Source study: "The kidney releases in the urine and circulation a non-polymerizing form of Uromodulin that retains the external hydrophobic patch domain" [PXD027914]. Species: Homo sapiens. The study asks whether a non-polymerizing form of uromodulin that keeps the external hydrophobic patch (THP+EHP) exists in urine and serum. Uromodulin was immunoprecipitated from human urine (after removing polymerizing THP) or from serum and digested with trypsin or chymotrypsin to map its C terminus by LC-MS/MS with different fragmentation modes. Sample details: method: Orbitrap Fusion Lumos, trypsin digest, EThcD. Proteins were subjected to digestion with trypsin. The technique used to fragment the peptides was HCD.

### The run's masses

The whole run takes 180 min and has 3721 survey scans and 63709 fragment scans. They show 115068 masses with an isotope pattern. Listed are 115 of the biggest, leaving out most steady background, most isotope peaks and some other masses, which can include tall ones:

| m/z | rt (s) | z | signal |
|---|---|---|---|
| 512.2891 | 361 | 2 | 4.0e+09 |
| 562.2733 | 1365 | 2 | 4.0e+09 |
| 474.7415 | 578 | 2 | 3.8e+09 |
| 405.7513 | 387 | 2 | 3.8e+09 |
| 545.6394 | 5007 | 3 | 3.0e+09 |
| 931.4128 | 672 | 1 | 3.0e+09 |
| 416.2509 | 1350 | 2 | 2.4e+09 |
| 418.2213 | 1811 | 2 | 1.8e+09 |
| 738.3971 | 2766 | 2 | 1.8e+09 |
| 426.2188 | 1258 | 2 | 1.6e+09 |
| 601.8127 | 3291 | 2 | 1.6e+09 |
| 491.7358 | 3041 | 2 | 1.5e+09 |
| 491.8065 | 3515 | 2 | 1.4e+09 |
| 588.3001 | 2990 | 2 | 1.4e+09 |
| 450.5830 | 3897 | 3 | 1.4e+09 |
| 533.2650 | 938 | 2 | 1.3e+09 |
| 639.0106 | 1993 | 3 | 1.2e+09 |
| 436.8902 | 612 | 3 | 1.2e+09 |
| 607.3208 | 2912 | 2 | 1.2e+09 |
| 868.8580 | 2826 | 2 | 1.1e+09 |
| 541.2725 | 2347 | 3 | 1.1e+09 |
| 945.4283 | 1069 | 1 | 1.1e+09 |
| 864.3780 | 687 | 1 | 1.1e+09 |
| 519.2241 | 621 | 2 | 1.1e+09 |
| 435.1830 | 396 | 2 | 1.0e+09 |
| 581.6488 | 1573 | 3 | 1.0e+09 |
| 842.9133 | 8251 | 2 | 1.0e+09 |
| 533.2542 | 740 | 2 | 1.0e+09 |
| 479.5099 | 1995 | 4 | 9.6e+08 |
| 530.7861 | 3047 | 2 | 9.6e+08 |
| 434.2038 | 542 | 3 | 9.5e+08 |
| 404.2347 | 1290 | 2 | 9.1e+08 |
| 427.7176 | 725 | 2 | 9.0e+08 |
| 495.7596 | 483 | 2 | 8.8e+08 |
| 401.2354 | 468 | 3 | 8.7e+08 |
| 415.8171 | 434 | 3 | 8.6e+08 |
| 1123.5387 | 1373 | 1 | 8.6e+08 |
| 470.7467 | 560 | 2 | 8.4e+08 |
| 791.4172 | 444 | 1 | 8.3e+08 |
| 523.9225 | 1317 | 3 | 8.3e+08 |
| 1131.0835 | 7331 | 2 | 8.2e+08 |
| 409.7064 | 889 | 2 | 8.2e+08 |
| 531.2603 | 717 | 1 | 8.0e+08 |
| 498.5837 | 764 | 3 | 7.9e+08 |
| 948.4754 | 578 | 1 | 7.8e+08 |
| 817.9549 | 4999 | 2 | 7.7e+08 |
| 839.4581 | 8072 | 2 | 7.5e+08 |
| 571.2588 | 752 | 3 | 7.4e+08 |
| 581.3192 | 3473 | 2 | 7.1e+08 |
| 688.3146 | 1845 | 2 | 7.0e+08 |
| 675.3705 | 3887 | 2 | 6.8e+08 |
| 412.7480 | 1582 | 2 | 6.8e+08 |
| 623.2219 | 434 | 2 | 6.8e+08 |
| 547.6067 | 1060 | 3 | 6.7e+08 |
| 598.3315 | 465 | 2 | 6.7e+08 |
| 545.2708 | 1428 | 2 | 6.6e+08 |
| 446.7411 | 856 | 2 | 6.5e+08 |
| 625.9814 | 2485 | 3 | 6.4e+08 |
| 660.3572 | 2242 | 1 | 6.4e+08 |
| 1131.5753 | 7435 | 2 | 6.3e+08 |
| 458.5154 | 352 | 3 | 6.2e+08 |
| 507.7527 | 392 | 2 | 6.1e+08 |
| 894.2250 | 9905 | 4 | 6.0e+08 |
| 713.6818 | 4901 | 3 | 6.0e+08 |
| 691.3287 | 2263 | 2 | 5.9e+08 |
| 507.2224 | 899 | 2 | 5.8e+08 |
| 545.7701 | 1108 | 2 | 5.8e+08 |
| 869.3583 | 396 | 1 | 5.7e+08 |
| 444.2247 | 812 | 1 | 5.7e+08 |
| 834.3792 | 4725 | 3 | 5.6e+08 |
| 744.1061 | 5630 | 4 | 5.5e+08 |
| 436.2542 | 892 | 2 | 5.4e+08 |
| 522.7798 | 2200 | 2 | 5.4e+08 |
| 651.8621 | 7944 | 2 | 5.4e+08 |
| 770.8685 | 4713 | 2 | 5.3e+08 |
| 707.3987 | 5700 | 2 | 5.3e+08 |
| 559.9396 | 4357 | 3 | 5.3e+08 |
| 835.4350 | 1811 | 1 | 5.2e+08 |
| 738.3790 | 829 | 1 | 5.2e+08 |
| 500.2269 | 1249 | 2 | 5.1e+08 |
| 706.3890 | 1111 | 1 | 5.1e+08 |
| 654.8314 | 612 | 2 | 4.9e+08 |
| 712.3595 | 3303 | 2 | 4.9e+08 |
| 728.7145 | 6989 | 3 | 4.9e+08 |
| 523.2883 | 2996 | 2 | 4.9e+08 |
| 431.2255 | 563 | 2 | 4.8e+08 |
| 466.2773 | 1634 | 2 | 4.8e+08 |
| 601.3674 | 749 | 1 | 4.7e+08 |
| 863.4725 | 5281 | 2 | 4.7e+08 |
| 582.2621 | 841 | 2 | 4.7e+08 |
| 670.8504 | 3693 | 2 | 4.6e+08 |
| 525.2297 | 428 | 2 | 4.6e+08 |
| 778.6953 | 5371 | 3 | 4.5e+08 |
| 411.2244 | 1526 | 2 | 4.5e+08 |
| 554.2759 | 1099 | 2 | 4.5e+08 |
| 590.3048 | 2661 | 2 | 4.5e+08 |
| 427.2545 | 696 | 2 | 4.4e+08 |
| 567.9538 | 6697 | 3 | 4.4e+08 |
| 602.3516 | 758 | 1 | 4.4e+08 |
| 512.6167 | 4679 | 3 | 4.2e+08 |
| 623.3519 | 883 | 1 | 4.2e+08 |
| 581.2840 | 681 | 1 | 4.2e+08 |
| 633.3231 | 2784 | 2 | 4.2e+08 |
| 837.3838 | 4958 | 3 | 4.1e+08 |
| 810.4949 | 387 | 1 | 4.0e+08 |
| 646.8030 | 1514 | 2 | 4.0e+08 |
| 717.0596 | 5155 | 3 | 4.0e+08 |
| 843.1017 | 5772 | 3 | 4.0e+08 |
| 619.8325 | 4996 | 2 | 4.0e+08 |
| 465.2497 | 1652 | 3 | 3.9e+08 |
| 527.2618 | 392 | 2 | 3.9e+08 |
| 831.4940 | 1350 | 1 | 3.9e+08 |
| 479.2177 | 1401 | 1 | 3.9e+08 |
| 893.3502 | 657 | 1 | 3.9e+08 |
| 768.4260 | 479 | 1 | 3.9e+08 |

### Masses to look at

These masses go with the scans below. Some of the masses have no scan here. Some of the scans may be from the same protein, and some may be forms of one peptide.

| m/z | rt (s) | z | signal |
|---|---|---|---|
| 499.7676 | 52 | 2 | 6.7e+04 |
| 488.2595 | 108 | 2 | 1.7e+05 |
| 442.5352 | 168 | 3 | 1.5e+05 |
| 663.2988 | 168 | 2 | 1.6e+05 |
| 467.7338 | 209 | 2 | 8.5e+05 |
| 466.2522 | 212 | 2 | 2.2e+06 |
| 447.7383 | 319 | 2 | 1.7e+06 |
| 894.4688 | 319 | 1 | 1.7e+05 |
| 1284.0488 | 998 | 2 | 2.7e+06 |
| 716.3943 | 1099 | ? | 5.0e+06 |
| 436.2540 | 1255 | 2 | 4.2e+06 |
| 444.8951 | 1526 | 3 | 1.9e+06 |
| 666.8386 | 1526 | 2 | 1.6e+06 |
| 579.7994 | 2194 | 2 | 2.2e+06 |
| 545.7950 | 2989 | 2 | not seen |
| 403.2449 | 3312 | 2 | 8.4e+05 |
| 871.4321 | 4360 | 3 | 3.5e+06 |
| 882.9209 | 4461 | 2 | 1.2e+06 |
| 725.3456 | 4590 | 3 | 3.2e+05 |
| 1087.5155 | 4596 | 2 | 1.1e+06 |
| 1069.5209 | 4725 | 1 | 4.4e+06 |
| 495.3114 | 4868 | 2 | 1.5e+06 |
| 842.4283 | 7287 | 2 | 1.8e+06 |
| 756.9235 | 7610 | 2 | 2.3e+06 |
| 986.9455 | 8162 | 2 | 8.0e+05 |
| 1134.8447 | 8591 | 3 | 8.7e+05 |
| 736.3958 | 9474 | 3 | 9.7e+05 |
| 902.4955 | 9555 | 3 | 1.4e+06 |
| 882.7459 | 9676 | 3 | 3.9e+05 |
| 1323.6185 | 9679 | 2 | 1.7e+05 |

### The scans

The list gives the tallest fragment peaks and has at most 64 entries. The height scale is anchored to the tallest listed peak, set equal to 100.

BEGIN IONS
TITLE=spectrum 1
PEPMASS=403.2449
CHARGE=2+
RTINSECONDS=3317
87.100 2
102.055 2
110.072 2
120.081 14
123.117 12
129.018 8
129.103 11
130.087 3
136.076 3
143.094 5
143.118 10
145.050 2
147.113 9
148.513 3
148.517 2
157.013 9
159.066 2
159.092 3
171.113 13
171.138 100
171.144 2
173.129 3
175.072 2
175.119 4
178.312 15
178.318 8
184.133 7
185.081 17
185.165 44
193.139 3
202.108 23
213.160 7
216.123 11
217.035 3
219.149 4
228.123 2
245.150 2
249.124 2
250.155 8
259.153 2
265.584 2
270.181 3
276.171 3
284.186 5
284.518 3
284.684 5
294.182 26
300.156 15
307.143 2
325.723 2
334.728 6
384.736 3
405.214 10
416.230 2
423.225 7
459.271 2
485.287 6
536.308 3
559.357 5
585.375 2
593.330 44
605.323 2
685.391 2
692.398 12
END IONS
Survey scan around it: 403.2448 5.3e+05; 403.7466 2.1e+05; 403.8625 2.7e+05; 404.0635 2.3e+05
Peak assignments: {"147.113": "y1 +K", "294.182": "y2 +F", "423.225": "y3 +E", "536.308": "y4 +I", "593.330": "y5 +G", "692.398": "y6 +V", "213.160": "b2 +LV", "270.181": "b3 +G", "129.103": "y1-H2O", "130.087": "y1-NH3", "276.171": "y2-H2O", "405.214": "y3-H2O", "185.165": "a2", "300.156": "internal-GIE", "102.055": "immonium E", "120.081": "immonium F"}
Candidate: LVGIEFK
Confidence in the match: 99%
Source protein: Desmoplakin (DSP, P15924)

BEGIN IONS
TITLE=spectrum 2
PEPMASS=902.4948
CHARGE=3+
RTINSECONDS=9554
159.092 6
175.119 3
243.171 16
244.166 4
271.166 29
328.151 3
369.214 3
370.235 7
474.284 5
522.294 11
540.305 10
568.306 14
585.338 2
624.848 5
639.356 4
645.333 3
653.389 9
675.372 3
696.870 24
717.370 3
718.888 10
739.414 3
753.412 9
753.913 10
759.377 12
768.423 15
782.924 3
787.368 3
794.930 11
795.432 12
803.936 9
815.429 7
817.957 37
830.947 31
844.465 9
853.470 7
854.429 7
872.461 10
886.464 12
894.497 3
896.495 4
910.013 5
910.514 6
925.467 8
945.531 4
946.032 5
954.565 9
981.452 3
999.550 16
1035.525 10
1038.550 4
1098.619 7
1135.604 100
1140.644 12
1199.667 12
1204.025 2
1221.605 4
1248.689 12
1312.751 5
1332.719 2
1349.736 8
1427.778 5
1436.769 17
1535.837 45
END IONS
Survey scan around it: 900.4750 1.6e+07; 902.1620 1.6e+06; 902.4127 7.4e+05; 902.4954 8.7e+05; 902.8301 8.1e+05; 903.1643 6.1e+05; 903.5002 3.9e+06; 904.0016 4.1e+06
Peak assignments: {"244.166": "y2 +PK", "585.338": "y5 +INN", "815.429": "y7 +TE", "886.464": "y8 +A", "999.550": "y9 +I", "1098.619": "y10 +V", "1199.667": "y11 +T", "1312.751": "y12 +I", "1427.778": "y13 +N[+0.9840]", "782.924": "y14(2+) +H", "954.565": "b8", "1140.644": "b9 +W", "639.356": "b10(2+) +H", "696.870": "b11(2+) +N[+0.9840]", "753.412": "b12(2+) +I", "803.936": "b13(2+) +T", "853.470": "b14(2+) +V", "910.013": "b15(2+) +I", "945.531": "b16(2+) +A", "568.306": "y5-NH3", "794.930": "b13-H2O(2+)", "844.465": "b14-H2O(2+)", "896.495": "p-NH3(3+)", "159.092": "immonium W", "753.913": "b12(2+) iso1", "795.432": "b13-H2O(2+) iso1", "910.514": "b15(2+) iso1", "946.032": "b16(2+) iso1"}
Candidate: LLDRETLLWHN[+0.9840]ITVIATEINNPK with an M+1 precursor
Confidence in the match: 90%
Source protein: Cadherin-6 (CDH6, P55285)

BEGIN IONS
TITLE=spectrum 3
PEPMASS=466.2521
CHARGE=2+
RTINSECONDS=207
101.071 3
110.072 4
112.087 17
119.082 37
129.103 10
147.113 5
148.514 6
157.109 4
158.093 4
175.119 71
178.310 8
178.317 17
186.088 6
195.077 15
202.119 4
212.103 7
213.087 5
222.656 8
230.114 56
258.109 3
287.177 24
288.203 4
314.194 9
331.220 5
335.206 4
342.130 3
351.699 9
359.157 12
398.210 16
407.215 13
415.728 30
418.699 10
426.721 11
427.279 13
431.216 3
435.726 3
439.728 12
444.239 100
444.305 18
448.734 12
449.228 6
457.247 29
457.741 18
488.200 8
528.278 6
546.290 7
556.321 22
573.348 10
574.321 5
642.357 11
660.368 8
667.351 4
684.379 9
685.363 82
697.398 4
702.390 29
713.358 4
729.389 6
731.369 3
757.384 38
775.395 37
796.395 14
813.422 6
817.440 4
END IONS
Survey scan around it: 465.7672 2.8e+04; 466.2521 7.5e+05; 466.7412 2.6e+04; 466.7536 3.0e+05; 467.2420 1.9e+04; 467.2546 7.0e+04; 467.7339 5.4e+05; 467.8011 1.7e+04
Peak assignments: {"175.119": "y1 +R", "331.220": "y2 +R", "444.305": "y3 +L", "573.348": "y4 +E", "287.177": "y4(2+)", "702.390": "y5 +E", "351.699": "y5(2+)", "415.728": "y6(2+) +Q", "230.114": "b2 +TQ", "359.157": "b3 +E", "488.200": "b4 +E", "757.384": "b6 +LR", "157.109": "y1-H2O", "158.093": "y1-NH3", "314.194": "y2-NH3", "427.279": "y3-NH3", "556.321": "y4-NH3", "684.379": "y5-H2O", "685.363": "y5-NH3", "813.422": "y6-NH3", "407.215": "y6-NH3(2+)", "212.103": "b2-H2O", "213.087": "b2-NH3", "342.130": "b3-NH3", "202.119": "a2", "729.389": "a6", "457.247": "p-H2O(2+)", "457.741": "p-NH3(2+)", "258.109": "internal-QE", "528.278": "internal-EELR", "101.071": "immonium Q", "112.087": "immonium R-NH3"}
Candidate: TQEELRR
Confidence in the match: 99%
Source protein: Desmoplakin (DSP, P15924)

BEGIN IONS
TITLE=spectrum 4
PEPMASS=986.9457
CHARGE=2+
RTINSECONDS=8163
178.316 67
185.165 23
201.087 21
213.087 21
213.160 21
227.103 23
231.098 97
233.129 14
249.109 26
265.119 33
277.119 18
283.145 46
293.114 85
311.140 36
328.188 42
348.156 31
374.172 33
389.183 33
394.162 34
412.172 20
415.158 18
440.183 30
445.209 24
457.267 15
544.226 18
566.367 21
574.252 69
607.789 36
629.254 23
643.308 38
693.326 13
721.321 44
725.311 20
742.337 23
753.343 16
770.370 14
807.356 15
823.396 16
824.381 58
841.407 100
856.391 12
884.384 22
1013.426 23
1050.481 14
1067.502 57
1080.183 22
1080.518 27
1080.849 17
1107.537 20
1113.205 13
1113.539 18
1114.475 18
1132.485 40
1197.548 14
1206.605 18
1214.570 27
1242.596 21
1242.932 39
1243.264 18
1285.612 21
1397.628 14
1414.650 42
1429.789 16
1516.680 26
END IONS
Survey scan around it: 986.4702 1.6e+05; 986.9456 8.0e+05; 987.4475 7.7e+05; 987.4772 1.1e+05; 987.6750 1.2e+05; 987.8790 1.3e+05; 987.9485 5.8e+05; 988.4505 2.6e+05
Peak assignments: {"249.109": "y2 +ET", "412.172": "y3 +Y", "1132.485": "y9", "213.160": "b2 +VL", "328.188": "b3 +D", "770.370": "b7", "841.407": "b8 +A", "1067.502": "b10 +PE", "1214.570": "b11 +F", "1285.612": "b12 +A", "1414.650": "b13 +E", "231.098": "y2-H2O", "394.162": "y3-H2O", "1114.475": "y9-H2O", "753.343": "b7-NH3", "823.396": "b8-H2O", "824.381": "b8-NH3", "1050.481": "b10-NH3", "1197.548": "b11-NH3", "1397.628": "b13-NH3", "185.165": "a2", "348.156": "internal-EFA", "374.172": "internal-PEF", "415.158": "internal-NDNA", "440.183": "internal-EFY", "445.209": "internal-APEF", "574.252": "internal-PEFAE", "721.321": "internal-PEFAEF"}
Candidate: VLDVNDNAPEFAEFYET
Confidence in the match: 99%
Source protein: Cadherin-6 (CDH6, P55285)

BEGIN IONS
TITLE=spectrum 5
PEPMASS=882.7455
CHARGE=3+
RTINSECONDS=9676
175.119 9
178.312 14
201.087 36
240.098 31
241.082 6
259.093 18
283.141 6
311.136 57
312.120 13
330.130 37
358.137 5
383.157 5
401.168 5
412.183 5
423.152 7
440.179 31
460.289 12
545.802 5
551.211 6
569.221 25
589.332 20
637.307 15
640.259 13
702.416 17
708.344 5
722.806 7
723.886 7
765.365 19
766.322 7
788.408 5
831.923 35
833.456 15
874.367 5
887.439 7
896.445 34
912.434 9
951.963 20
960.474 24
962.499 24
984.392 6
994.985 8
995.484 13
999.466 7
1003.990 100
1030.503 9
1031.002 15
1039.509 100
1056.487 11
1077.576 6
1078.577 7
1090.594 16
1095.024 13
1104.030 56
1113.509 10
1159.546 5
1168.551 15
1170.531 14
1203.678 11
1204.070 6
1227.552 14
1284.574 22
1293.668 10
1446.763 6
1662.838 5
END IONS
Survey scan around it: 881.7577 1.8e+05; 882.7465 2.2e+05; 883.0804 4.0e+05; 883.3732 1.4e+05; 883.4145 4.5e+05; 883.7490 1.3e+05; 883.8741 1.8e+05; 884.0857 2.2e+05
Peak assignments: {"175.119": "y1 +R", "460.289": "y4 +TLA", "589.332": "y5 +E", "702.416": "y6 +I", "833.456": "y7 +M", "962.499": "y8 +E", "1090.594": "y9 +K", "545.802": "y9(2+)", "1203.678": "y10 +L", "1446.763": "y12 +NE", "723.886": "y12(2+)", "788.408": "y13(2+) +E", "1662.838": "y14 +S", "831.923": "y14(2+)", "896.445": "y15(2+) +E", "960.474": "y16(2+) +Q", "1003.990": "y17(2+) +S", "1039.509": "y18(2+) +A", "1104.030": "y19(2+) +E", "1168.551": "y20(2+) +E", "1204.070": "y21(2+) +A", "240.098": "b2 +[-17.0265]-QQ", "311.136": "b3 +A", "440.179": "b4 +E", "569.221": "b5 +E", "640.259": "b6 +A", "984.392": "b9 +SQE", "887.439": "y15-H2O(2+)", "951.963": "y16-NH3(2+)", "994.985": "y17-H2O(2+)", "995.484": "y17-NH3(2+)", "1030.503": "y18-H2O(2+)", "1031.002": "y18-NH3(2+)", "1095.024": "y19-H2O(2+)", "1159.546": "y20-H2O(2+)", "423.152": "b4-NH3", "551.211": "b5-H2O", "1227.552": "b22-H2O(2+)", "283.141": "a3", "412.183": "a4", "201.087": "internal-AE", "241.082": "internal-EE-H2O", "259.093": "internal-EE", "312.120": "internal-AEE-H2O", "330.130": "internal-AEE", "401.168": "internal-AEEA"}
Candidate: [-17.0265]-QQAEEASQESENELKEMIETLAR
Confidence in the match: 99%
Source protein: Oxidized low-density lipoprotein receptor 1 (OLR1, P78380)
Likely interfering peptide: FSSC[+57.0215]GGGGGSFGAGGGFGSR (2+), giving y7 637.307, y8 708.344, y9 765.365, y10 912.434, y11 999.466, y12 1056.487, y13 1113.509, y14 1170.531, y16 1284.574

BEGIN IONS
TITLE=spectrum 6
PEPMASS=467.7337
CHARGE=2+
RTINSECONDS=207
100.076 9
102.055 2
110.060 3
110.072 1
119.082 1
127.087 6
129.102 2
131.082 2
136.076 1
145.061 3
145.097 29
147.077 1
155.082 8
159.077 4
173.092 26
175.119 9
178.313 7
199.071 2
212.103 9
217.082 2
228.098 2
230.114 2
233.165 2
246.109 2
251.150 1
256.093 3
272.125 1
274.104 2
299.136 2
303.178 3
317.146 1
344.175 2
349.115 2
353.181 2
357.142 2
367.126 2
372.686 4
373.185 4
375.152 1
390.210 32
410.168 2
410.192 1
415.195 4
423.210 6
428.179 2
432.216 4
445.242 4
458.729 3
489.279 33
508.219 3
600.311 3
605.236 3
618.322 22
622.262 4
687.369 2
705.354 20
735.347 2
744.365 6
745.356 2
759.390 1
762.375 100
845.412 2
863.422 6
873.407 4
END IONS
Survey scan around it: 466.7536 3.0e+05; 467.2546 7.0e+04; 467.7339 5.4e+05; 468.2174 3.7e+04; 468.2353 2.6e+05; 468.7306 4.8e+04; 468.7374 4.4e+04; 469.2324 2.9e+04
Peak assignments: {"175.119": "y1 +R", "303.178": "y2 +Q", "390.210": "y3 +S", "489.279": "y4 +V", "618.322": "y5 +E", "705.354": "y6 +S", "353.181": "y6(2+)", "762.375": "y7 +G", "863.422": "y8 +T", "432.216": "y8(2+)", "173.092": "b2 +AT", "230.114": "b3 +G", "317.146": "b4 +S", "373.185": "y3-NH3", "600.311": "y5-H2O", "344.175": "y6-H2O(2+)", "744.365": "y7-H2O", "745.356": "y7-NH3", "372.686": "y7-H2O(2+)", "845.412": "y8-H2O", "423.210": "y8-H2O(2+)", "155.082": "b2-H2O", "212.103": "b3-H2O", "299.136": "b4-H2O", "428.179": "b5-H2O", "145.097": "a2", "458.729": "p-H2O(2+)", "131.082": "internal-TG-CO", "145.061": "internal-GS", "159.077": "internal-TG", "199.071": "internal-SE-H2O", "217.082": "internal-SE", "228.098": "internal-TGS-H2O", "246.109": "internal-TGS", "256.093": "internal-GSE-H2O", "274.104": "internal-GSE", "375.152": "internal-TGSE", "102.055": "immonium E"}
Candidate: ATGSEVSQR
Confidence in the match: 99%
Source protein: Desmoplakin (DSP, P15924)

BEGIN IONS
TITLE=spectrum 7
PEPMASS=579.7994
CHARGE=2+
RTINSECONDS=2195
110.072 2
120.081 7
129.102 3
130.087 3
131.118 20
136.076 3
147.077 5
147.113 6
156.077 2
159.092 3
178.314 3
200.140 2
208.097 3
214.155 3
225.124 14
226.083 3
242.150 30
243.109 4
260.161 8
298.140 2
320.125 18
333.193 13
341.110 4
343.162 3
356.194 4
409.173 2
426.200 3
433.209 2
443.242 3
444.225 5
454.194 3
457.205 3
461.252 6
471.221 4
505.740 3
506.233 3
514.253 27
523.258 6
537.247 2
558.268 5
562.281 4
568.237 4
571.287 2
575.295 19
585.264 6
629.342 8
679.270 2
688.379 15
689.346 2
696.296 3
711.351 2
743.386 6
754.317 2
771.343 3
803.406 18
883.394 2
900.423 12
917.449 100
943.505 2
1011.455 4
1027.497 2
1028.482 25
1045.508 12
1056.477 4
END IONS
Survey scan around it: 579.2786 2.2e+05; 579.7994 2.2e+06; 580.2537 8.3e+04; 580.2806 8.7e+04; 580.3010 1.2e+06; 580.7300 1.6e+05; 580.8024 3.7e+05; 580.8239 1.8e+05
Peak assignments: {"147.113": "y1 +K", "333.193": "y2 +W", "461.252": "y3 +Q", "575.295": "y4 +N", "688.379": "y5 +L", "803.406": "y6 +D", "917.449": "y7 +N", "1045.508": "y8 +Q", "523.258": "y8(2+)", "242.150": "b2 +IQ", "356.194": "b3 +N", "471.221": "b4 +D", "129.102": "y1-H2O", "130.087": "y1-NH3", "443.242": "y3-H2O", "444.225": "y3-NH3", "558.268": "y4-NH3", "900.423": "y7-NH3", "1027.497": "y8-H2O", "1028.482": "y8-NH3", "514.253": "y8-H2O(2+)", "225.124": "b2-NH3", "454.194": "b4-NH3", "214.155": "a2", "571.287": "p-NH3(2+)", "243.109": "internal-QN", "343.162": "internal-NDL", "457.205": "internal-NDLN", "159.092": "immonium W"}
Candidate: IQNDLNQWK
Confidence in the match: 99%
Source protein: Desmoplakin (DSP, P15924)

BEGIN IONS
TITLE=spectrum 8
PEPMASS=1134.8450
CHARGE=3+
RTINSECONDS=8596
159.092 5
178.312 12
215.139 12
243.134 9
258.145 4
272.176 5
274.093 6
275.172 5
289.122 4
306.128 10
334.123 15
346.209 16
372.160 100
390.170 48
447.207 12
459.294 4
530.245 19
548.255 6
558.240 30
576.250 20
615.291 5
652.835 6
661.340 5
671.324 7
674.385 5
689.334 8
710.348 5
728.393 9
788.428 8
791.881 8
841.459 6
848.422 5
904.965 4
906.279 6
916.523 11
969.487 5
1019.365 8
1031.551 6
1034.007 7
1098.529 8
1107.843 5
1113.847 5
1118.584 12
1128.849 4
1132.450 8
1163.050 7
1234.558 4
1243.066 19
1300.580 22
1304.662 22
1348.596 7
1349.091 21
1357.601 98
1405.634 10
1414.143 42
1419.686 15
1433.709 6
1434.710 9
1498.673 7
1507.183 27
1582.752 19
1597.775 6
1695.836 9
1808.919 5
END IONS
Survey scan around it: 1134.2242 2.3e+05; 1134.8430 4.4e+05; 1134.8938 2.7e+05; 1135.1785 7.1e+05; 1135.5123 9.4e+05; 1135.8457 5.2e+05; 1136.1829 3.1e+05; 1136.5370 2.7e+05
Peak assignments: {"275.172": "y2 +QK", "346.209": "y3 +A", "459.294": "y4 +I", "674.385": "y6 +TN", "788.428": "y7 +N", "916.523": "y8 +K", "1031.551": "y9 +D", "1118.584": "y10 +S", "1304.662": "y11 +W", "652.835": "y11(2+)", "1419.686": "y12 +D", "710.348": "y12(2+)", "1582.752": "y13 +Y", "791.881": "y13(2+)", "1695.836": "y14 +L", "848.422": "y14(2+)", "1808.919": "y15 +L", "904.965": "y15(2+)", "969.487": "y16(2+) +E", "1034.007": "y17(2+) +E", "1098.529": "y18(2+) +E", "1163.050": "y19(2+) +E", "1243.066": "y20(2+) +C[+57.0215]", "1300.580": "y21(2+) +D", "1357.601": "y22(2+) +N", "1414.143": "y23(2+) +I", "1507.183": "y24(2+) +W", "243.134": "b2 +EI", "390.170": "b3 +M[+15.9949]", "576.250": "b4 +W", "689.334": "b5 +I", "258.145": "y2-NH3", "1234.558": "y20-NH3(2+)", "1348.596": "y22-H2O(2+)", "1349.091": "y22-NH3(2+)", "1405.634": "y23-NH3(2+)", "1498.673": "y24-NH3(2+)", "372.160": "b3-H2O", "558.240": "b4-H2O", "671.324": "b5-H2O", "215.139": "a2", "548.255": "a4", "661.340": "a5", "1128.849": "p-H2O(3+)", "306.128": "internal-M[+15.9949]W-CO", "334.123": "internal-M[+15.9949]W", "447.207": "internal-IM[+15.9949]W", "159.092": "immonium W"}
Candidate: EIM[+15.9949]WINDC[+57.0215]EEEELLYDWSDKNTNIAQK
Confidence in the match: 99%
Source protein: Desmoplakin (DSP, P15924)

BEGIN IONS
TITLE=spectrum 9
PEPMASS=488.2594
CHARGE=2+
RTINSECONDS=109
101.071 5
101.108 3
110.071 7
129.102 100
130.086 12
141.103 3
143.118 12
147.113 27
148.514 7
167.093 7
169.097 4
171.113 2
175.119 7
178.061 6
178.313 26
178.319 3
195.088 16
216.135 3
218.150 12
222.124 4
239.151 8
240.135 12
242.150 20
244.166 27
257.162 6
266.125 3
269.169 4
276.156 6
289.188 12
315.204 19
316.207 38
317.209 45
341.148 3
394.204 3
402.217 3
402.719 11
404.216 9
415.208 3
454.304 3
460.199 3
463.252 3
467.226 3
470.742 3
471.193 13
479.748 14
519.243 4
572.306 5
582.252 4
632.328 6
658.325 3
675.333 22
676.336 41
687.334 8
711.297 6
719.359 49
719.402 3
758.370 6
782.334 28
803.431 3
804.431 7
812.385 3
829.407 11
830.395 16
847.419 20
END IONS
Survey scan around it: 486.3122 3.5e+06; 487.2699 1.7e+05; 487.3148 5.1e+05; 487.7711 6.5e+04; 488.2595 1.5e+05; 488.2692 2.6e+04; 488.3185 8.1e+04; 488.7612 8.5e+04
Peak assignments: {"147.113": "y1 +K", "218.150": "y2 +A", "289.188": "y3 +A", "404.216": "y4 +D", "519.243": "y5 +D", "632.328": "y6 +L", "719.359": "y7 +S", "847.419": "y8 +Q", "257.162": "b2 +KQ", "572.306": "b5 +SLD", "687.334": "b6 +D", "758.370": "b7 +A", "829.407": "b8 +A", "415.208": "b8(2+)", "129.102": "y1-H2O", "130.086": "y1-NH3", "830.395": "y8-NH3", "239.151": "b2-H2O", "240.135": "b2-NH3", "812.385": "b8-NH3", "101.108": "a1", "479.748": "p-NH3(2+)", "101.071": "immonium Q"}
Candidate: KQSLDDAAK
Confidence in the match: 99%
Source protein: Desmoplakin (DSP, P15924)

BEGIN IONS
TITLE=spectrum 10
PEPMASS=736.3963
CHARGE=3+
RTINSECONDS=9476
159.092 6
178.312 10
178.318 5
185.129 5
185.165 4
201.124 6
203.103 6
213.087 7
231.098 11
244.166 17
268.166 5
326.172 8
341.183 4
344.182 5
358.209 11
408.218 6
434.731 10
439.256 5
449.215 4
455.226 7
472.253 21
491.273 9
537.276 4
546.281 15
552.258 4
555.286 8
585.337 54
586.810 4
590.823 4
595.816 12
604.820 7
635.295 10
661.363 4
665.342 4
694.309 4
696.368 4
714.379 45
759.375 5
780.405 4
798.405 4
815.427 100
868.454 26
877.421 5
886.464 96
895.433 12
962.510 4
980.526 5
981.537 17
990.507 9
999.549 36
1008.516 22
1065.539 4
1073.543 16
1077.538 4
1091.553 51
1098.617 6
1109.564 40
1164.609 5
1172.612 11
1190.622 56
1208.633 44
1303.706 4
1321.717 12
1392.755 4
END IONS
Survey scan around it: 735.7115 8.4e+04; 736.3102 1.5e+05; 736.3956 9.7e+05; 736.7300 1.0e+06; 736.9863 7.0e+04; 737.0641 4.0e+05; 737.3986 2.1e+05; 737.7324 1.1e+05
Peak assignments: {"244.166": "y2 +PK", "358.209": "y3 +N", "472.253": "y4 +N", "585.337": "y5 +I", "714.379": "y6 +E", "815.427": "y7 +T", "408.218": "y7(2+)", "886.464": "y8 +A", "999.549": "y9 +I", "1098.617": "y10 +V", "231.098": "b2 +ET", "344.182": "b3 +L", "780.405": "b6 +LWH", "895.433": "b7 +N[+0.9840]", "1008.516": "b8 +I", "1109.564": "b9 +T", "555.286": "b9(2+)", "1208.633": "b10 +V", "604.820": "b10(2+)", "1321.717": "b11 +I", "661.363": "b11(2+)", "1392.755": "b12 +A", "341.183": "y3-NH3", "455.226": "y4-NH3", "696.368": "y6-H2O", "798.405": "y7-NH3", "434.731": "y8-H2O(2+)", "981.537": "y9-H2O", "491.273": "y9-H2O(2+)", "980.526": "y17-NH3(2+)", "213.087": "b2-H2O", "326.172": "b3-H2O", "439.256": "b4-H2O", "877.421": "b7-H2O", "990.507": "b8-H2O", "1091.553": "b9-H2O", "546.281": "b9-H2O(2+)", "1190.622": "b10-H2O", "595.816": "b10-H2O(2+)", "1303.706": "b11-H2O", "203.103": "a2", "185.129": "internal-IA", "201.124": "internal-TV", "552.258": "internal-LWHN[+0.9840]", "159.092": "immonium W"}
Candidate: ETLLWHN[+0.9840]ITVIATEINNPK
Confidence in the match: 98%
Source protein: Cadherin-6 (CDH6, P55285)

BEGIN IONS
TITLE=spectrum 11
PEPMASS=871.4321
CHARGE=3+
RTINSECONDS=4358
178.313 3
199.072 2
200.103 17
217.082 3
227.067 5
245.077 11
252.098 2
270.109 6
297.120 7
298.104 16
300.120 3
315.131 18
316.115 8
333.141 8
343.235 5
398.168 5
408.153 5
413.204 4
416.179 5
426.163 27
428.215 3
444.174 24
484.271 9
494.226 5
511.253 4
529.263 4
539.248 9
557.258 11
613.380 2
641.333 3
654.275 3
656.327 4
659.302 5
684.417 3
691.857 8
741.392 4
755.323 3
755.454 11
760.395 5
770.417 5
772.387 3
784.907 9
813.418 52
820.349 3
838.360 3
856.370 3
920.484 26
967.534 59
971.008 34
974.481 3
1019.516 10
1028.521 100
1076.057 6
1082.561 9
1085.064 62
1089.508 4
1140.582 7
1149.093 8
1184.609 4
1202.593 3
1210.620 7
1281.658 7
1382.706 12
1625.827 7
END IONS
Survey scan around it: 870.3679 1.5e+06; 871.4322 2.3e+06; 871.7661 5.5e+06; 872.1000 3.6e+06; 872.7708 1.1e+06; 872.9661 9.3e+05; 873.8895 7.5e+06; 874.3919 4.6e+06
Peak assignments: {"343.235": "y3 +PVK", "613.380": "y5 +RN", "684.417": "y6 +A", "755.454": "y7 +A", "967.534": "y9 +PD", "484.271": "y9(2+)", "1082.561": "y10 +D", "1210.620": "y11 +Q", "1281.658": "y12 +A", "641.333": "y12(2+)", "1382.706": "y13 +T", "691.857": "y13(2+)", "741.392": "y14(2+) +V", "784.907": "y15(2+) +S", "1625.827": "y16 +G", "813.418": "y16(2+)", "920.484": "y18(2+) +TI", "971.008": "y19(2+) +T", "1028.521": "y20(2+) +N[+0.9840]", "1085.064": "y21(2+) +I", "1149.093": "y22(2+) +Q", "1184.609": "y23(2+) +A", "245.077": "b2 +ED", "316.115": "b3 +A", "444.174": "b4 +Q", "557.258": "b5 +I", "1019.516": "y20-H2O(2+)", "1076.057": "y21-H2O(2+)", "1140.582": "y22-NH3(2+)", "227.067": "b2-H2O", "298.104": "b3-H2O", "426.163": "b4-H2O", "539.248": "b5-H2O", "654.275": "b6-H2O", "755.323": "b7-H2O", "856.370": "b8-H2O", "217.082": "a2", "416.179": "a4", "529.263": "a5", "200.103": "internal-AQ", "315.131": "internal-DAQ", "428.215": "internal-DAQI"}
Candidate: EDAQIN[+0.9840]TTIGSVTAQDPDAARNPVK
Confidence in the match: 99%
Source protein: Cadherin-6 (CDH6, P55285)

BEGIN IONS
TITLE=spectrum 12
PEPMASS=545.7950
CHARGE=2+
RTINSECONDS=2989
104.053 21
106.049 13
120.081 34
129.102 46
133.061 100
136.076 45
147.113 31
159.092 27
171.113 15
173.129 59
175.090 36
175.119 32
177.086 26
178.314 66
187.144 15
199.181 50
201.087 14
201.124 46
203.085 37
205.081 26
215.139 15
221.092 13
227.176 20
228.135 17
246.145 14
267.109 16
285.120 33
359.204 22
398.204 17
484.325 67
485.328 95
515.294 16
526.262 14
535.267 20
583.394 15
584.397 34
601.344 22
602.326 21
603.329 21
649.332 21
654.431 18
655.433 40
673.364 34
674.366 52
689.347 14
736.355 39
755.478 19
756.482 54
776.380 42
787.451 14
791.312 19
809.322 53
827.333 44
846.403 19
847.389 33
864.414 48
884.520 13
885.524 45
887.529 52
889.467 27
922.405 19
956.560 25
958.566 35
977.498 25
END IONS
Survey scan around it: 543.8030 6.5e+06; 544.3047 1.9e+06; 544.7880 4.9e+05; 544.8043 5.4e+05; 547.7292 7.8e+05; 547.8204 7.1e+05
Peak assignments: {"147.113": "y1 +K", "736.355": "y6", "864.414": "y7 +Q", "977.498": "y8 +L", "227.176": "b2 +IL", "129.102": "y1-H2O", "846.403": "y7-H2O", "847.389": "y7-NH3", "199.181": "a2", "104.053": "immonium M"}
Candidate: ILQTEDMLK
Confidence in the match: 80%
Lower-ranked matches: another sequence or form (20%)
Source protein: Desmoplakin (DSP, P15924), if the peptide is right

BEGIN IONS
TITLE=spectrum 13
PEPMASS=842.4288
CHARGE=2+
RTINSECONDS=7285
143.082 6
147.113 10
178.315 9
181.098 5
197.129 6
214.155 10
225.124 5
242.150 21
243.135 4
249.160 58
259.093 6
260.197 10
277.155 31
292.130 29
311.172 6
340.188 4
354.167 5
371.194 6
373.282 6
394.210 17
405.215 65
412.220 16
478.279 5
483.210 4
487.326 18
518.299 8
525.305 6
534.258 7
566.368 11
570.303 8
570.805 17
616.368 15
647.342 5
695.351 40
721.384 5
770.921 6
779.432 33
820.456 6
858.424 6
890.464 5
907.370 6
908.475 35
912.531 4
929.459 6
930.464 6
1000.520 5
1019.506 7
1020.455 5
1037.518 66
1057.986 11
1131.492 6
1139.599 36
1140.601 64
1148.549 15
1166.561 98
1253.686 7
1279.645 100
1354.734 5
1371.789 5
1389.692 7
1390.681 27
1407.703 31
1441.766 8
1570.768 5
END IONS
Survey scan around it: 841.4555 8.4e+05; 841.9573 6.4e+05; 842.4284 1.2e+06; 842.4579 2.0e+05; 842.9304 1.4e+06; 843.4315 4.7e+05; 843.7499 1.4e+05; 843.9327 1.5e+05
Peak assignments: {"147.113": "y1 +K", "260.197": "y2 +L", "373.282": "y3 +L", "487.326": "y4 +N", "616.368": "y5 +E", "779.432": "y6 +Y", "908.475": "y7 +E", "1037.518": "y8 +E", "1166.561": "y9 +E", "1279.645": "y10 +L", "1407.703": "y11 +Q", "1570.768": "y12 +Y", "277.155": "b2 +IY", "405.215": "b3 +Q", "518.299": "b4 +L", "647.342": "b5 +E", "890.464": "y7-H2O", "1019.506": "y8-H2O", "1148.549": "y9-H2O", "1389.692": "y11-H2O", "1390.681": "y11-NH3", "695.351": "y11-H2O(2+)", "249.160": "a2", "214.155": "internal-QL-CO", "225.124": "internal-LE-H2O", "242.150": "internal-QL", "243.135": "internal-LE", "259.093": "internal-EE", "292.130": "internal-YQ", "371.194": "internal-QLE", "534.258": "internal-YQLE"}
Candidate: IYQLEEEYENLLK
Confidence in the match: 99%
Source protein: Desmoplakin (DSP, P15924)

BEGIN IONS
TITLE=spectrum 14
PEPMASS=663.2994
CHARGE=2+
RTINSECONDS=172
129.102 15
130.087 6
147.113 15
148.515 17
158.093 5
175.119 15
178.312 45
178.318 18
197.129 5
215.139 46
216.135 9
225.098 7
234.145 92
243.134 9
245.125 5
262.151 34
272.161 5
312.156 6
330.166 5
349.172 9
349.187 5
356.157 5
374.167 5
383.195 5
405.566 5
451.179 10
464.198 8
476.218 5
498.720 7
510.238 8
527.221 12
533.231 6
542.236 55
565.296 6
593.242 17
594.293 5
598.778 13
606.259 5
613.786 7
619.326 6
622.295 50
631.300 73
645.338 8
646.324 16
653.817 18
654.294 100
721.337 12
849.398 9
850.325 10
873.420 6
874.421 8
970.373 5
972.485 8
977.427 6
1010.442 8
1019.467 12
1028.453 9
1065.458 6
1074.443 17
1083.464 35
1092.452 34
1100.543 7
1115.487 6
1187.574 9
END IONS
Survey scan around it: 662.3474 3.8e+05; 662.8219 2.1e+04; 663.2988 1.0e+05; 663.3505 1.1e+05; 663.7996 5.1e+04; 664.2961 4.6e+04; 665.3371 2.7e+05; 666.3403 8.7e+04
Peak assignments: {"147.113": "y1 +K", "234.145": "y2 +S", "349.172": "y3 +D", "464.198": "y4 +D", "593.242": "y5 +E", "721.337": "y6 +K", "849.398": "y7 +Q", "498.720": "y8(2+) +M[+15.9949]", "1083.464": "y9 +S", "542.236": "y9(2+)", "598.778": "y10(2+) +I", "243.134": "b2 +EI", "330.166": "b3 +S", "977.427": "b8", "1092.452": "b9 +D", "129.102": "y1-H2O", "130.087": "y1-NH3", "216.135": "y2-H2O", "1019.467": "y9-CH4SO", "1065.458": "y9-H2O", "510.238": "y9-CH4SO(2+)", "533.231": "y9-H2O(2+)", "312.156": "b3-H2O", "1028.453": "b9-CH4SO", "1074.443": "b9-H2O", "1115.487": "b10-CH4SO", "215.139": "a2", "631.300": "p-CH4SO(2+)", "654.294": "p-H2O(2+)", "476.218": "internal-ISM[+15.9949]Q"}
Candidate: EISM[+15.9949]QKEDDSK
Confidence in the match: 99%
Source protein: Desmoplakin (DSP, P15924)

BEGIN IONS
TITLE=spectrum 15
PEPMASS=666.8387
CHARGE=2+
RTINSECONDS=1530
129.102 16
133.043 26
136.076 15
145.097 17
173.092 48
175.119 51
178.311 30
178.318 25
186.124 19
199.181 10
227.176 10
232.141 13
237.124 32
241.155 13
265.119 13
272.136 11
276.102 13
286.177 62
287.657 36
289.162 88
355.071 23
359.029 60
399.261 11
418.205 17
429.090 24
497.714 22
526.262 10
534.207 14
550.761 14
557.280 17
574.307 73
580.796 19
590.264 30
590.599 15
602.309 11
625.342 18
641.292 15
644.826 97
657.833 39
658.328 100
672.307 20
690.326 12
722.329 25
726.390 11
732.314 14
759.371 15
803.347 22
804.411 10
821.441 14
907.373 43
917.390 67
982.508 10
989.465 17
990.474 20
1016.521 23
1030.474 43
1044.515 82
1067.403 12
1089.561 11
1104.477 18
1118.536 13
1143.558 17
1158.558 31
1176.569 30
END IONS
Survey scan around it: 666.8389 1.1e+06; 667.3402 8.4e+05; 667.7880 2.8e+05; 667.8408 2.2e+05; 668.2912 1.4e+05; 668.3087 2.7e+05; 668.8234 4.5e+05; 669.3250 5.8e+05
Peak assignments: {"175.119": "y1 +R", "289.162": "y2 +N", "418.205": "y3 +E", "574.307": "y4 +R", "580.796": "y9(2+)", "173.092": "b2 +TA", "286.177": "b3 +L", "399.261": "b4 +L", "759.371": "b7 +NMD", "1044.515": "b9 +RE", "1158.558": "b10 +N", "272.136": "y2-NH3", "557.280": "y4-NH3", "672.307": "y5-NH3", "803.347": "y6-NH3", "917.390": "y7-NH3", "1030.474": "y8-NH3", "1143.558": "y9-NH3", "145.097": "a2", "1016.521": "a9", "657.833": "p-H2O(2+)", "658.328": "p-NH3(2+)", "199.181": "internal-LL-CO", "227.176": "internal-LL"}
Candidate: TALLNMDRENR
Confidence in the match: 99%
Source protein: Cadherin-6 (CDH6, P55285)

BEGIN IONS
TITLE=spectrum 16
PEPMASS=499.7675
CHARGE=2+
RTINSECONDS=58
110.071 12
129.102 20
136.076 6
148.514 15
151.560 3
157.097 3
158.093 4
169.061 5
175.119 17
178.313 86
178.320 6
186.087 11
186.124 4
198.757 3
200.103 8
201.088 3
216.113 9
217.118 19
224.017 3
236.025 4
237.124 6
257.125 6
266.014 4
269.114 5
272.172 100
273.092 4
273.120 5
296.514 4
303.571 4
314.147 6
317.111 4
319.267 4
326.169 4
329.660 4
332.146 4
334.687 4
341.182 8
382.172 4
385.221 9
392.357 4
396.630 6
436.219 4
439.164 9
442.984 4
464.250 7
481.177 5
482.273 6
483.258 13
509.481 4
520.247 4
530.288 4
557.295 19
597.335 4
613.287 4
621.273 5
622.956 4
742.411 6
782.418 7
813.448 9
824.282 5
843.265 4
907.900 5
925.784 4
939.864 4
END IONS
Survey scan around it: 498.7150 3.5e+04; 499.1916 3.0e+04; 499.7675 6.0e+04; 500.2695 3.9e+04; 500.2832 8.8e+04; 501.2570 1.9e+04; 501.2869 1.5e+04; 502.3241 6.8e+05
Peak assignments: {"217.118": "y2 +PT", "332.146": "y3 +D", "557.295": "y5 +PK", "742.411": "y7 +GK", "813.448": "y8 +A", "464.250": "y9(2+) +N", "186.087": "b2 +AN", "257.125": "b3 +A", "314.147": "b4 +G", "782.418": "b8", "334.687": "y6-NH3(2+)", "169.061": "b2-NH3", "158.093": "a2"}
Candidate: ANAGKPKDPT
Confidence in the match: 99%
Source protein: Angiotensinogen (AGT, P01019)

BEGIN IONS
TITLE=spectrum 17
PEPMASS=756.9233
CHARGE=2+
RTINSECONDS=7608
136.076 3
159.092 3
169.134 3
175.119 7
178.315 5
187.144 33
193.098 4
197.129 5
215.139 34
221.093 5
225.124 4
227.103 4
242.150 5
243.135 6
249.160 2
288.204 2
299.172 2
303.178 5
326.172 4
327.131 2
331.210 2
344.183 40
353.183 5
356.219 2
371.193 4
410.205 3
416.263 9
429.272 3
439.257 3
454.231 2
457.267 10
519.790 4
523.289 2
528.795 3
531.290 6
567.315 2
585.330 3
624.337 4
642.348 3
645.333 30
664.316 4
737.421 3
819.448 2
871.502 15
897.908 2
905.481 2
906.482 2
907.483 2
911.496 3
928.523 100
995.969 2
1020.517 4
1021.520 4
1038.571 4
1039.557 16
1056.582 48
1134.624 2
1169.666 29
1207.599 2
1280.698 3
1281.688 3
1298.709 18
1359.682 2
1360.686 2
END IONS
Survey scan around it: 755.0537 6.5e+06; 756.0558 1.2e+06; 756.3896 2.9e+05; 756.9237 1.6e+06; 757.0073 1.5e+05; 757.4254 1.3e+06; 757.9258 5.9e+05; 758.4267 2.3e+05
Peak assignments: {"175.119": "y1 +R", "303.178": "y2 +Q", "416.263": "y3 +L", "531.290": "y4 +D", "645.333": "y5 +N", "871.502": "y7 +LI", "928.523": "y8 +G", "1056.582": "y9 +Q", "528.795": "y9(2+)", "1169.666": "y10 +L", "1298.709": "y11 +E", "215.139": "b2 +TL", "344.183": "b3 +E", "457.267": "b4 +L", "585.330": "b5 +Q", "642.348": "b6 +G", "911.496": "y8-NH3", "1038.571": "y9-H2O", "1039.557": "y9-NH3", "519.790": "y9-H2O(2+)", "1280.698": "y11-H2O", "1281.688": "y11-NH3", "197.129": "b2-H2O", "326.172": "b3-H2O", "439.257": "b4-H2O", "567.315": "b5-H2O", "624.337": "b6-H2O", "737.421": "b7-H2O", "187.144": "a2", "429.272": "a4", "225.124": "internal-LE-H2O", "242.150": "internal-LQ", "243.135": "internal-LE", "299.172": "internal-LQG", "353.183": "internal-ELQ-H2O", "356.219": "internal-LEL", "371.193": "internal-ELQ"}
Candidate: TLELQGLINDLQR
Confidence in the match: 99%
Source protein: Desmoplakin (DSP, P15924)

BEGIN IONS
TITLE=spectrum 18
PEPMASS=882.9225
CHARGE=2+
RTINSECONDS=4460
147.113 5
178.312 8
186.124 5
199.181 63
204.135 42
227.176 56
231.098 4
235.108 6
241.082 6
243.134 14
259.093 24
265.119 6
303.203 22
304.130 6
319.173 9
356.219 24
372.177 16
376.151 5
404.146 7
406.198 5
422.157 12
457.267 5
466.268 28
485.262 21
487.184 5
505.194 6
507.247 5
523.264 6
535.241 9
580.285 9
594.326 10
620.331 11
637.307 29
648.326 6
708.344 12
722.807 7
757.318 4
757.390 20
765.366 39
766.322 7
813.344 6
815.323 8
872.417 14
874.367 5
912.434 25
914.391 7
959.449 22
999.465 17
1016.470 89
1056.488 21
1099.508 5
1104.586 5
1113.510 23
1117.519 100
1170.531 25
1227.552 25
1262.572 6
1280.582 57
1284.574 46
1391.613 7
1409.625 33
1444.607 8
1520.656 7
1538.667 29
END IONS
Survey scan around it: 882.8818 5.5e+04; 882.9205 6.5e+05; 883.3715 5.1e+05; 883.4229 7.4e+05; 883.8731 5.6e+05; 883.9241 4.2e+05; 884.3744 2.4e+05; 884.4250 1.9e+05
Peak assignments: {"147.113": "y1 +K", "204.135": "y2 +G", "303.203": "y3 +V", "466.268": "y4 +Y", "594.326": "y5 +Q", "757.390": "y6 +Y", "872.417": "y7 +D", "959.449": "y8 +S", "1016.470": "y9 +G", "1117.519": "y10 +T", "1280.582": "y11 +Y", "1409.625": "y12 +E", "1538.667": "y13 +E", "227.176": "b2 +LL", "356.219": "b3 +E", "485.262": "b4 +E", "648.326": "b5 +Y", "186.124": "y2-H2O", "1099.508": "y10-H2O", "1262.572": "y11-H2O", "1391.613": "y12-H2O", "1520.656": "y13-H2O", "199.181": "a2", "457.267": "a4", "620.331": "a5", "231.098": "internal-EE-CO", "241.082": "internal-EE-H2O", "243.134": "internal-LE", "259.093": "internal-EE", "265.119": "internal-YT", "372.177": "internal-LEE", "404.146": "internal-EEY-H2O", "422.157": "internal-EEY", "535.241": "internal-LEEY"}
Candidate: LLEEYTGSDYQYVGK
Confidence in the match: 99%
Source protein: Cadherin-6 (CDH6, P55285) (or a close relative)

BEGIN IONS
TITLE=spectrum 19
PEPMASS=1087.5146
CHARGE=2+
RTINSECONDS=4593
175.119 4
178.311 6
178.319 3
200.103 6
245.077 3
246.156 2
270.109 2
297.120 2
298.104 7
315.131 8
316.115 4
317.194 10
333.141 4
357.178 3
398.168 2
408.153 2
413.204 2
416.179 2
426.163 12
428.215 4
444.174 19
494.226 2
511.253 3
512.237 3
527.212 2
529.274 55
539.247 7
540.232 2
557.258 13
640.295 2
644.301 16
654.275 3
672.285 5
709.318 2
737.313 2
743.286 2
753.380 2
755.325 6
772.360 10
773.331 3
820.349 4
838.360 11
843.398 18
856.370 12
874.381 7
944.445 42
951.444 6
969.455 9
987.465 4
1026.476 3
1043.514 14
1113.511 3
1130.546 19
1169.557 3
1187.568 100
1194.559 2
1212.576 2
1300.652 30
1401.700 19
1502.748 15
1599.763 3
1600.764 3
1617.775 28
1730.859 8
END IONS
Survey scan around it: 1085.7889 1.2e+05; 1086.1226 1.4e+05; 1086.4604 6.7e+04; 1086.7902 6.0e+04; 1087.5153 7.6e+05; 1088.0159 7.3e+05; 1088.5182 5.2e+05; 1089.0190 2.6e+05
Relative to scan 11, the neutral mass is about 438.26 Da lighter. Recurring here: scan 11's b2, b3, b4 and b5. Shifted by that mass: that scan's y5 to 175.119 (y1 here), y6 to 246.156 (y2 here), y7 to 317.194 (y3 here), y9 to 529.274 (y5 here), y10 to 644.301 (y6 here).
Peak assignments: {"175.119": "y1 +R", "246.156": "y2 +A", "317.194": "y3 +A", "529.274": "y5 +PD", "644.301": "y6 +D", "772.360": "y7 +Q", "843.398": "y8 +A", "944.445": "y9 +T", "1043.514": "y10 +V", "1130.546": "y11 +S", "1187.568": "y12 +G", "1300.652": "y13 +I", "1401.700": "y14 +T", "1502.748": "y15 +T", "1617.775": "y16 +N[+0.9840]", "1730.859": "y17 +I", "245.077": "b2 +ED", "316.115": "b3 +A", "444.174": "b4 +Q", "557.258": "b5 +I", "672.285": "b6 +N[+0.9840]", "773.331": "b7 +T", "874.381": "b8 +T", "987.465": "b9 +I", "1169.557": "y12-H2O", "1599.763": "y16-H2O", "298.104": "b3-H2O", "426.163": "b4-H2O", "539.247": "b5-H2O", "540.232": "b5-NH3", "654.275": "b6-H2O", "755.325": "b7-H2O", "856.370": "b8-H2O", "969.455": "b9-H2O", "1026.476": "b10-H2O", "1113.511": "b11-H2O", "1212.576": "b12-H2O", "416.179": "a4", "200.103": "internal-AQ", "315.131": "internal-DAQ", "357.178": "internal-QIN[+0.9840]", "428.215": "internal-DAQI", "1600.764": "y16-H2O iso1"}
Candidate: EDAQIN[+0.9840]TTIGSVTAQDPDAAR
Confidence in the match: 99%
Source protein: Cadherin-6 (CDH6, P55285)

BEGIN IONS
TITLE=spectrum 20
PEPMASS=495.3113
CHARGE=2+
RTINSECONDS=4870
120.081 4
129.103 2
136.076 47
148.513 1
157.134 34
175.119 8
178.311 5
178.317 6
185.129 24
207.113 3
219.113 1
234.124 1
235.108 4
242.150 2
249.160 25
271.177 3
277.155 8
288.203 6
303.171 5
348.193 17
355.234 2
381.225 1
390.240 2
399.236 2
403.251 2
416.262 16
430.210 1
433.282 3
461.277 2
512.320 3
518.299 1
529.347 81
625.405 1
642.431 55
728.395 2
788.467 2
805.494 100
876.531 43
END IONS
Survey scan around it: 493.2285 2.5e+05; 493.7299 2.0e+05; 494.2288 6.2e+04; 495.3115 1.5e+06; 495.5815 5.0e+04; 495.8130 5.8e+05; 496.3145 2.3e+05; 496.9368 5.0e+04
Peak assignments: {"175.119": "y1 +R", "288.203": "y2 +I", "416.262": "y3 +Q", "529.347": "y4 +L", "642.431": "y5 +I", "805.494": "y6 +Y", "403.251": "y6(2+)", "876.531": "y7 +A", "185.129": "b2 +LA", "348.193": "b3 +Y", "461.277": "b4 +I", "271.177": "y2-NH3", "399.236": "y3-NH3", "512.320": "y4-NH3", "625.405": "y5-NH3", "788.467": "y6-NH3", "157.134": "a2", "433.282": "a4", "207.113": "internal-AY-CO", "235.108": "internal-AY", "242.150": "internal-LQ", "249.160": "internal-YI-CO", "277.155": "internal-YI", "355.234": "internal-ILQ", "390.240": "internal-YIL", "518.299": "internal-YILQ", "136.076": "immonium Y"}
Candidate: LAYILQIR
Confidence in the match: 99%
Source protein: Cadherin-6 (CDH6, P55285)

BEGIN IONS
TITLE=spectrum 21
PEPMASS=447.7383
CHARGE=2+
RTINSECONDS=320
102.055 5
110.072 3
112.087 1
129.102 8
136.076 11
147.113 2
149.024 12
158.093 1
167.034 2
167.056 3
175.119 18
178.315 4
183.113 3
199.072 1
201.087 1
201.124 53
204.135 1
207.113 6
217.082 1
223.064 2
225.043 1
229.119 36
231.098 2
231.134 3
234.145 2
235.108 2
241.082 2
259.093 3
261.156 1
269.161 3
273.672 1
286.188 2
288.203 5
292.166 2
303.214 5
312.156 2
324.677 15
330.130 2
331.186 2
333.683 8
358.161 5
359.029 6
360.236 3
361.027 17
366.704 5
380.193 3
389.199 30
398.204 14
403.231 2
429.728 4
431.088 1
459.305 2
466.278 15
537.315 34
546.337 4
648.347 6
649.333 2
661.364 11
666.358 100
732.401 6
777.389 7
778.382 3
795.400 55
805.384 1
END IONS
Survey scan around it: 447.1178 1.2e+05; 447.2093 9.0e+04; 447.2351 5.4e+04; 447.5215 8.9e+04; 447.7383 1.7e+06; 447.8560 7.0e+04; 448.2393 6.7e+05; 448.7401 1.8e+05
Peak assignments: {"175.119": "y1 +R", "303.214": "y2 +K", "466.278": "y3 +Y", "537.315": "y4 +A", "269.161": "y4(2+)", "666.358": "y5 +E", "333.683": "y5(2+)", "795.400": "y6 +E", "398.204": "y6(2+)", "229.119": "b2 +VE", "358.161": "b3 +E", "158.093": "y1-NH3", "286.188": "y2-NH3", "648.347": "y5-H2O", "649.333": "y5-NH3", "324.677": "y5-H2O(2+)", "777.389": "y6-H2O", "389.199": "y6-H2O(2+)", "201.124": "a2", "201.087": "internal-EA", "207.113": "internal-AY-CO", "231.098": "internal-EE-CO", "235.108": "internal-AY", "241.082": "internal-EE-H2O", "259.093": "internal-EE", "292.166": "internal-YK", "330.130": "internal-EEA", "102.055": "immonium E", "112.087": "immonium R-NH3", "136.076": "immonium Y"}
Candidate: VEEAYKR
Confidence in the match: 99%
Source protein: Desmoplakin (DSP, P15924)

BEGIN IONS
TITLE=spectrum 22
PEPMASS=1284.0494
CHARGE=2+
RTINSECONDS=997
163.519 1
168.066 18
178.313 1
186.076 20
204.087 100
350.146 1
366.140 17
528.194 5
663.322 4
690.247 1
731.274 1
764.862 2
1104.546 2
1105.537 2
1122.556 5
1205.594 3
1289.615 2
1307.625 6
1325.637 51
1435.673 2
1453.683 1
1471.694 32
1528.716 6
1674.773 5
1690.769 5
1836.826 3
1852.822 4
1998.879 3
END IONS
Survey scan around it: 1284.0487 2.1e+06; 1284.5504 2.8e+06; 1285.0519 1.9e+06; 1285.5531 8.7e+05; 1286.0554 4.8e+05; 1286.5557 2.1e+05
Peak assignments: nothing assigned
Candidate: none found

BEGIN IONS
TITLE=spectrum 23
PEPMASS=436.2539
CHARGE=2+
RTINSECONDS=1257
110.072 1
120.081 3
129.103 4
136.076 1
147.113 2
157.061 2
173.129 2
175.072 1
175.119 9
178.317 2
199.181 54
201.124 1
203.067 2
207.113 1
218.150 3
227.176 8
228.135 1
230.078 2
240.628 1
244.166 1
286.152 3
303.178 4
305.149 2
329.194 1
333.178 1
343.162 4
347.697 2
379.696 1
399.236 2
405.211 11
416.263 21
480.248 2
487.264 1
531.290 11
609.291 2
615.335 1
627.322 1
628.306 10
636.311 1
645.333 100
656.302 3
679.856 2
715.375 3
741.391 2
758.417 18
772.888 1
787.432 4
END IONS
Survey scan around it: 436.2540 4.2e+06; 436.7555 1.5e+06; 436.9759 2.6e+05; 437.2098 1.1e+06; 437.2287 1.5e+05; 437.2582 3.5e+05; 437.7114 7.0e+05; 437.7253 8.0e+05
Compared with scan 17, the neutral mass is about 641.34 Da lighter. Shared peaks include scan 17's y1, y2, y3, y4 and y5.
Peak assignments: {"175.119": "y1 +R", "303.178": "y2 +Q", "416.263": "y3 +L", "531.290": "y4 +D", "645.333": "y5 +N", "758.417": "y6 +I", "227.176": "b2 +LI", "286.152": "y2-NH3", "399.236": "y3-NH3", "627.322": "y5-H2O", "628.306": "y5-NH3", "741.391": "y6-NH3", "199.181": "a2", "228.135": "internal-IN", "230.078": "internal-ND", "343.162": "internal-IND"}
Candidate: LINDLQR
Confidence in the match: 99%
Source protein: Desmoplakin (DSP, P15924)

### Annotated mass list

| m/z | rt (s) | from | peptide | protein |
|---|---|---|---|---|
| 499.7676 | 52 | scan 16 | ANAGKPKDPT | AGT |
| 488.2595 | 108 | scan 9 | KQSLDDAAK | DSP |
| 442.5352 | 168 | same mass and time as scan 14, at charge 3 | EISM[+15.9949]QKEDDSK | DSP |
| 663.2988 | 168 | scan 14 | EISM[+15.9949]QKEDDSK | DSP |
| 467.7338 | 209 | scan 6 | ATGSEVSQR | DSP |
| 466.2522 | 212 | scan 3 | TQEELRR | DSP |
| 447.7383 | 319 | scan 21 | VEEAYKR | DSP |
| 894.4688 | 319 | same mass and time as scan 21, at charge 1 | VEEAYKR | DSP |
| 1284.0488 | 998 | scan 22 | unassigned | - |
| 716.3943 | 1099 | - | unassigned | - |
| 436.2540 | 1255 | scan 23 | LINDLQR | DSP |
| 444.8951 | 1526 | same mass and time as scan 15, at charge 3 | TALLNMDRENR | CDH6 |
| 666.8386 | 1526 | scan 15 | TALLNMDRENR | CDH6 |
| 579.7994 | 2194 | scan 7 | IQNDLNQWK | DSP |
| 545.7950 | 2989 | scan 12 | ILQTEDMLK (uncertain) | DSP, if the peptide is right |
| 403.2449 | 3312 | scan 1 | LVGIEFK | DSP |
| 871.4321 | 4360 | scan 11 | EDAQIN[+0.9840]TTIGSVTAQDPDAARNPVK | CDH6 |
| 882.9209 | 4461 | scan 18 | LLEEYTGSDYQYVGK | CDH6 (or a close relative) |
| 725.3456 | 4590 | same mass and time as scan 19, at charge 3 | EDAQIN[+0.9840]TTIGSVTAQDPDAAR | CDH6 |
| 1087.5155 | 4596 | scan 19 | EDAQIN[+0.9840]TTIGSVTAQDPDAAR | CDH6 |
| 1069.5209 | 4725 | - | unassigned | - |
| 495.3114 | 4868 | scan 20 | LAYILQIR | CDH6 |
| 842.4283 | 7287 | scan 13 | IYQLEEEYENLLK | DSP |
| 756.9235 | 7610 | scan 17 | TLELQGLINDLQR | DSP |
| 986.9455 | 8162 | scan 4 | VLDVNDNAPEFAEFYET | CDH6 |
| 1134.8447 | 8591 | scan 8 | EIM[+15.9949]WINDC[+57.0215]EEEELLYDWSDKNTNIAQK | DSP |
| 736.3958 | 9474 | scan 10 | ETLLWHN[+0.9840]ITVIATEINNPK | CDH6 |
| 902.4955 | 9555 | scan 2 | LLDRETLLWHN[+0.9840]ITVIATEINNPK with an M+1 precursor | CDH6 |
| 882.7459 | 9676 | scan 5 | [-17.0265]-QQAEEASQESENELKEMIETLAR | OLR1 |
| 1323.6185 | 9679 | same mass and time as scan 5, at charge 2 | [-17.0265]-QQAEEASQESENELKEMIETLAR | OLR1 |

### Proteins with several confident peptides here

- Scans 1, 3, 6, 7, 8, 9, 13, 14, 17, 21 and 23: 11 peptides of Desmoplakin (DSP, P15924). These scans cover residues 248-260, 282-308, 1223-1233, 1435-1443, 1466-1474, 1650-1656, 1763-1775, 1860-1868, 2312-2318 and 2320-2326 of its 2871 residues. Scan 12 may belong here too.
- Scans 2, 4, 10, 11, 15, 18, 19 and 20: 8 peptides of Cadherin-6 (CDH6, P55285). These scans cover residues 62-76, 219-229, 386-418, 445-467 and 478-494 of its 790 residues. 1 of the peptides could also come from a close relative.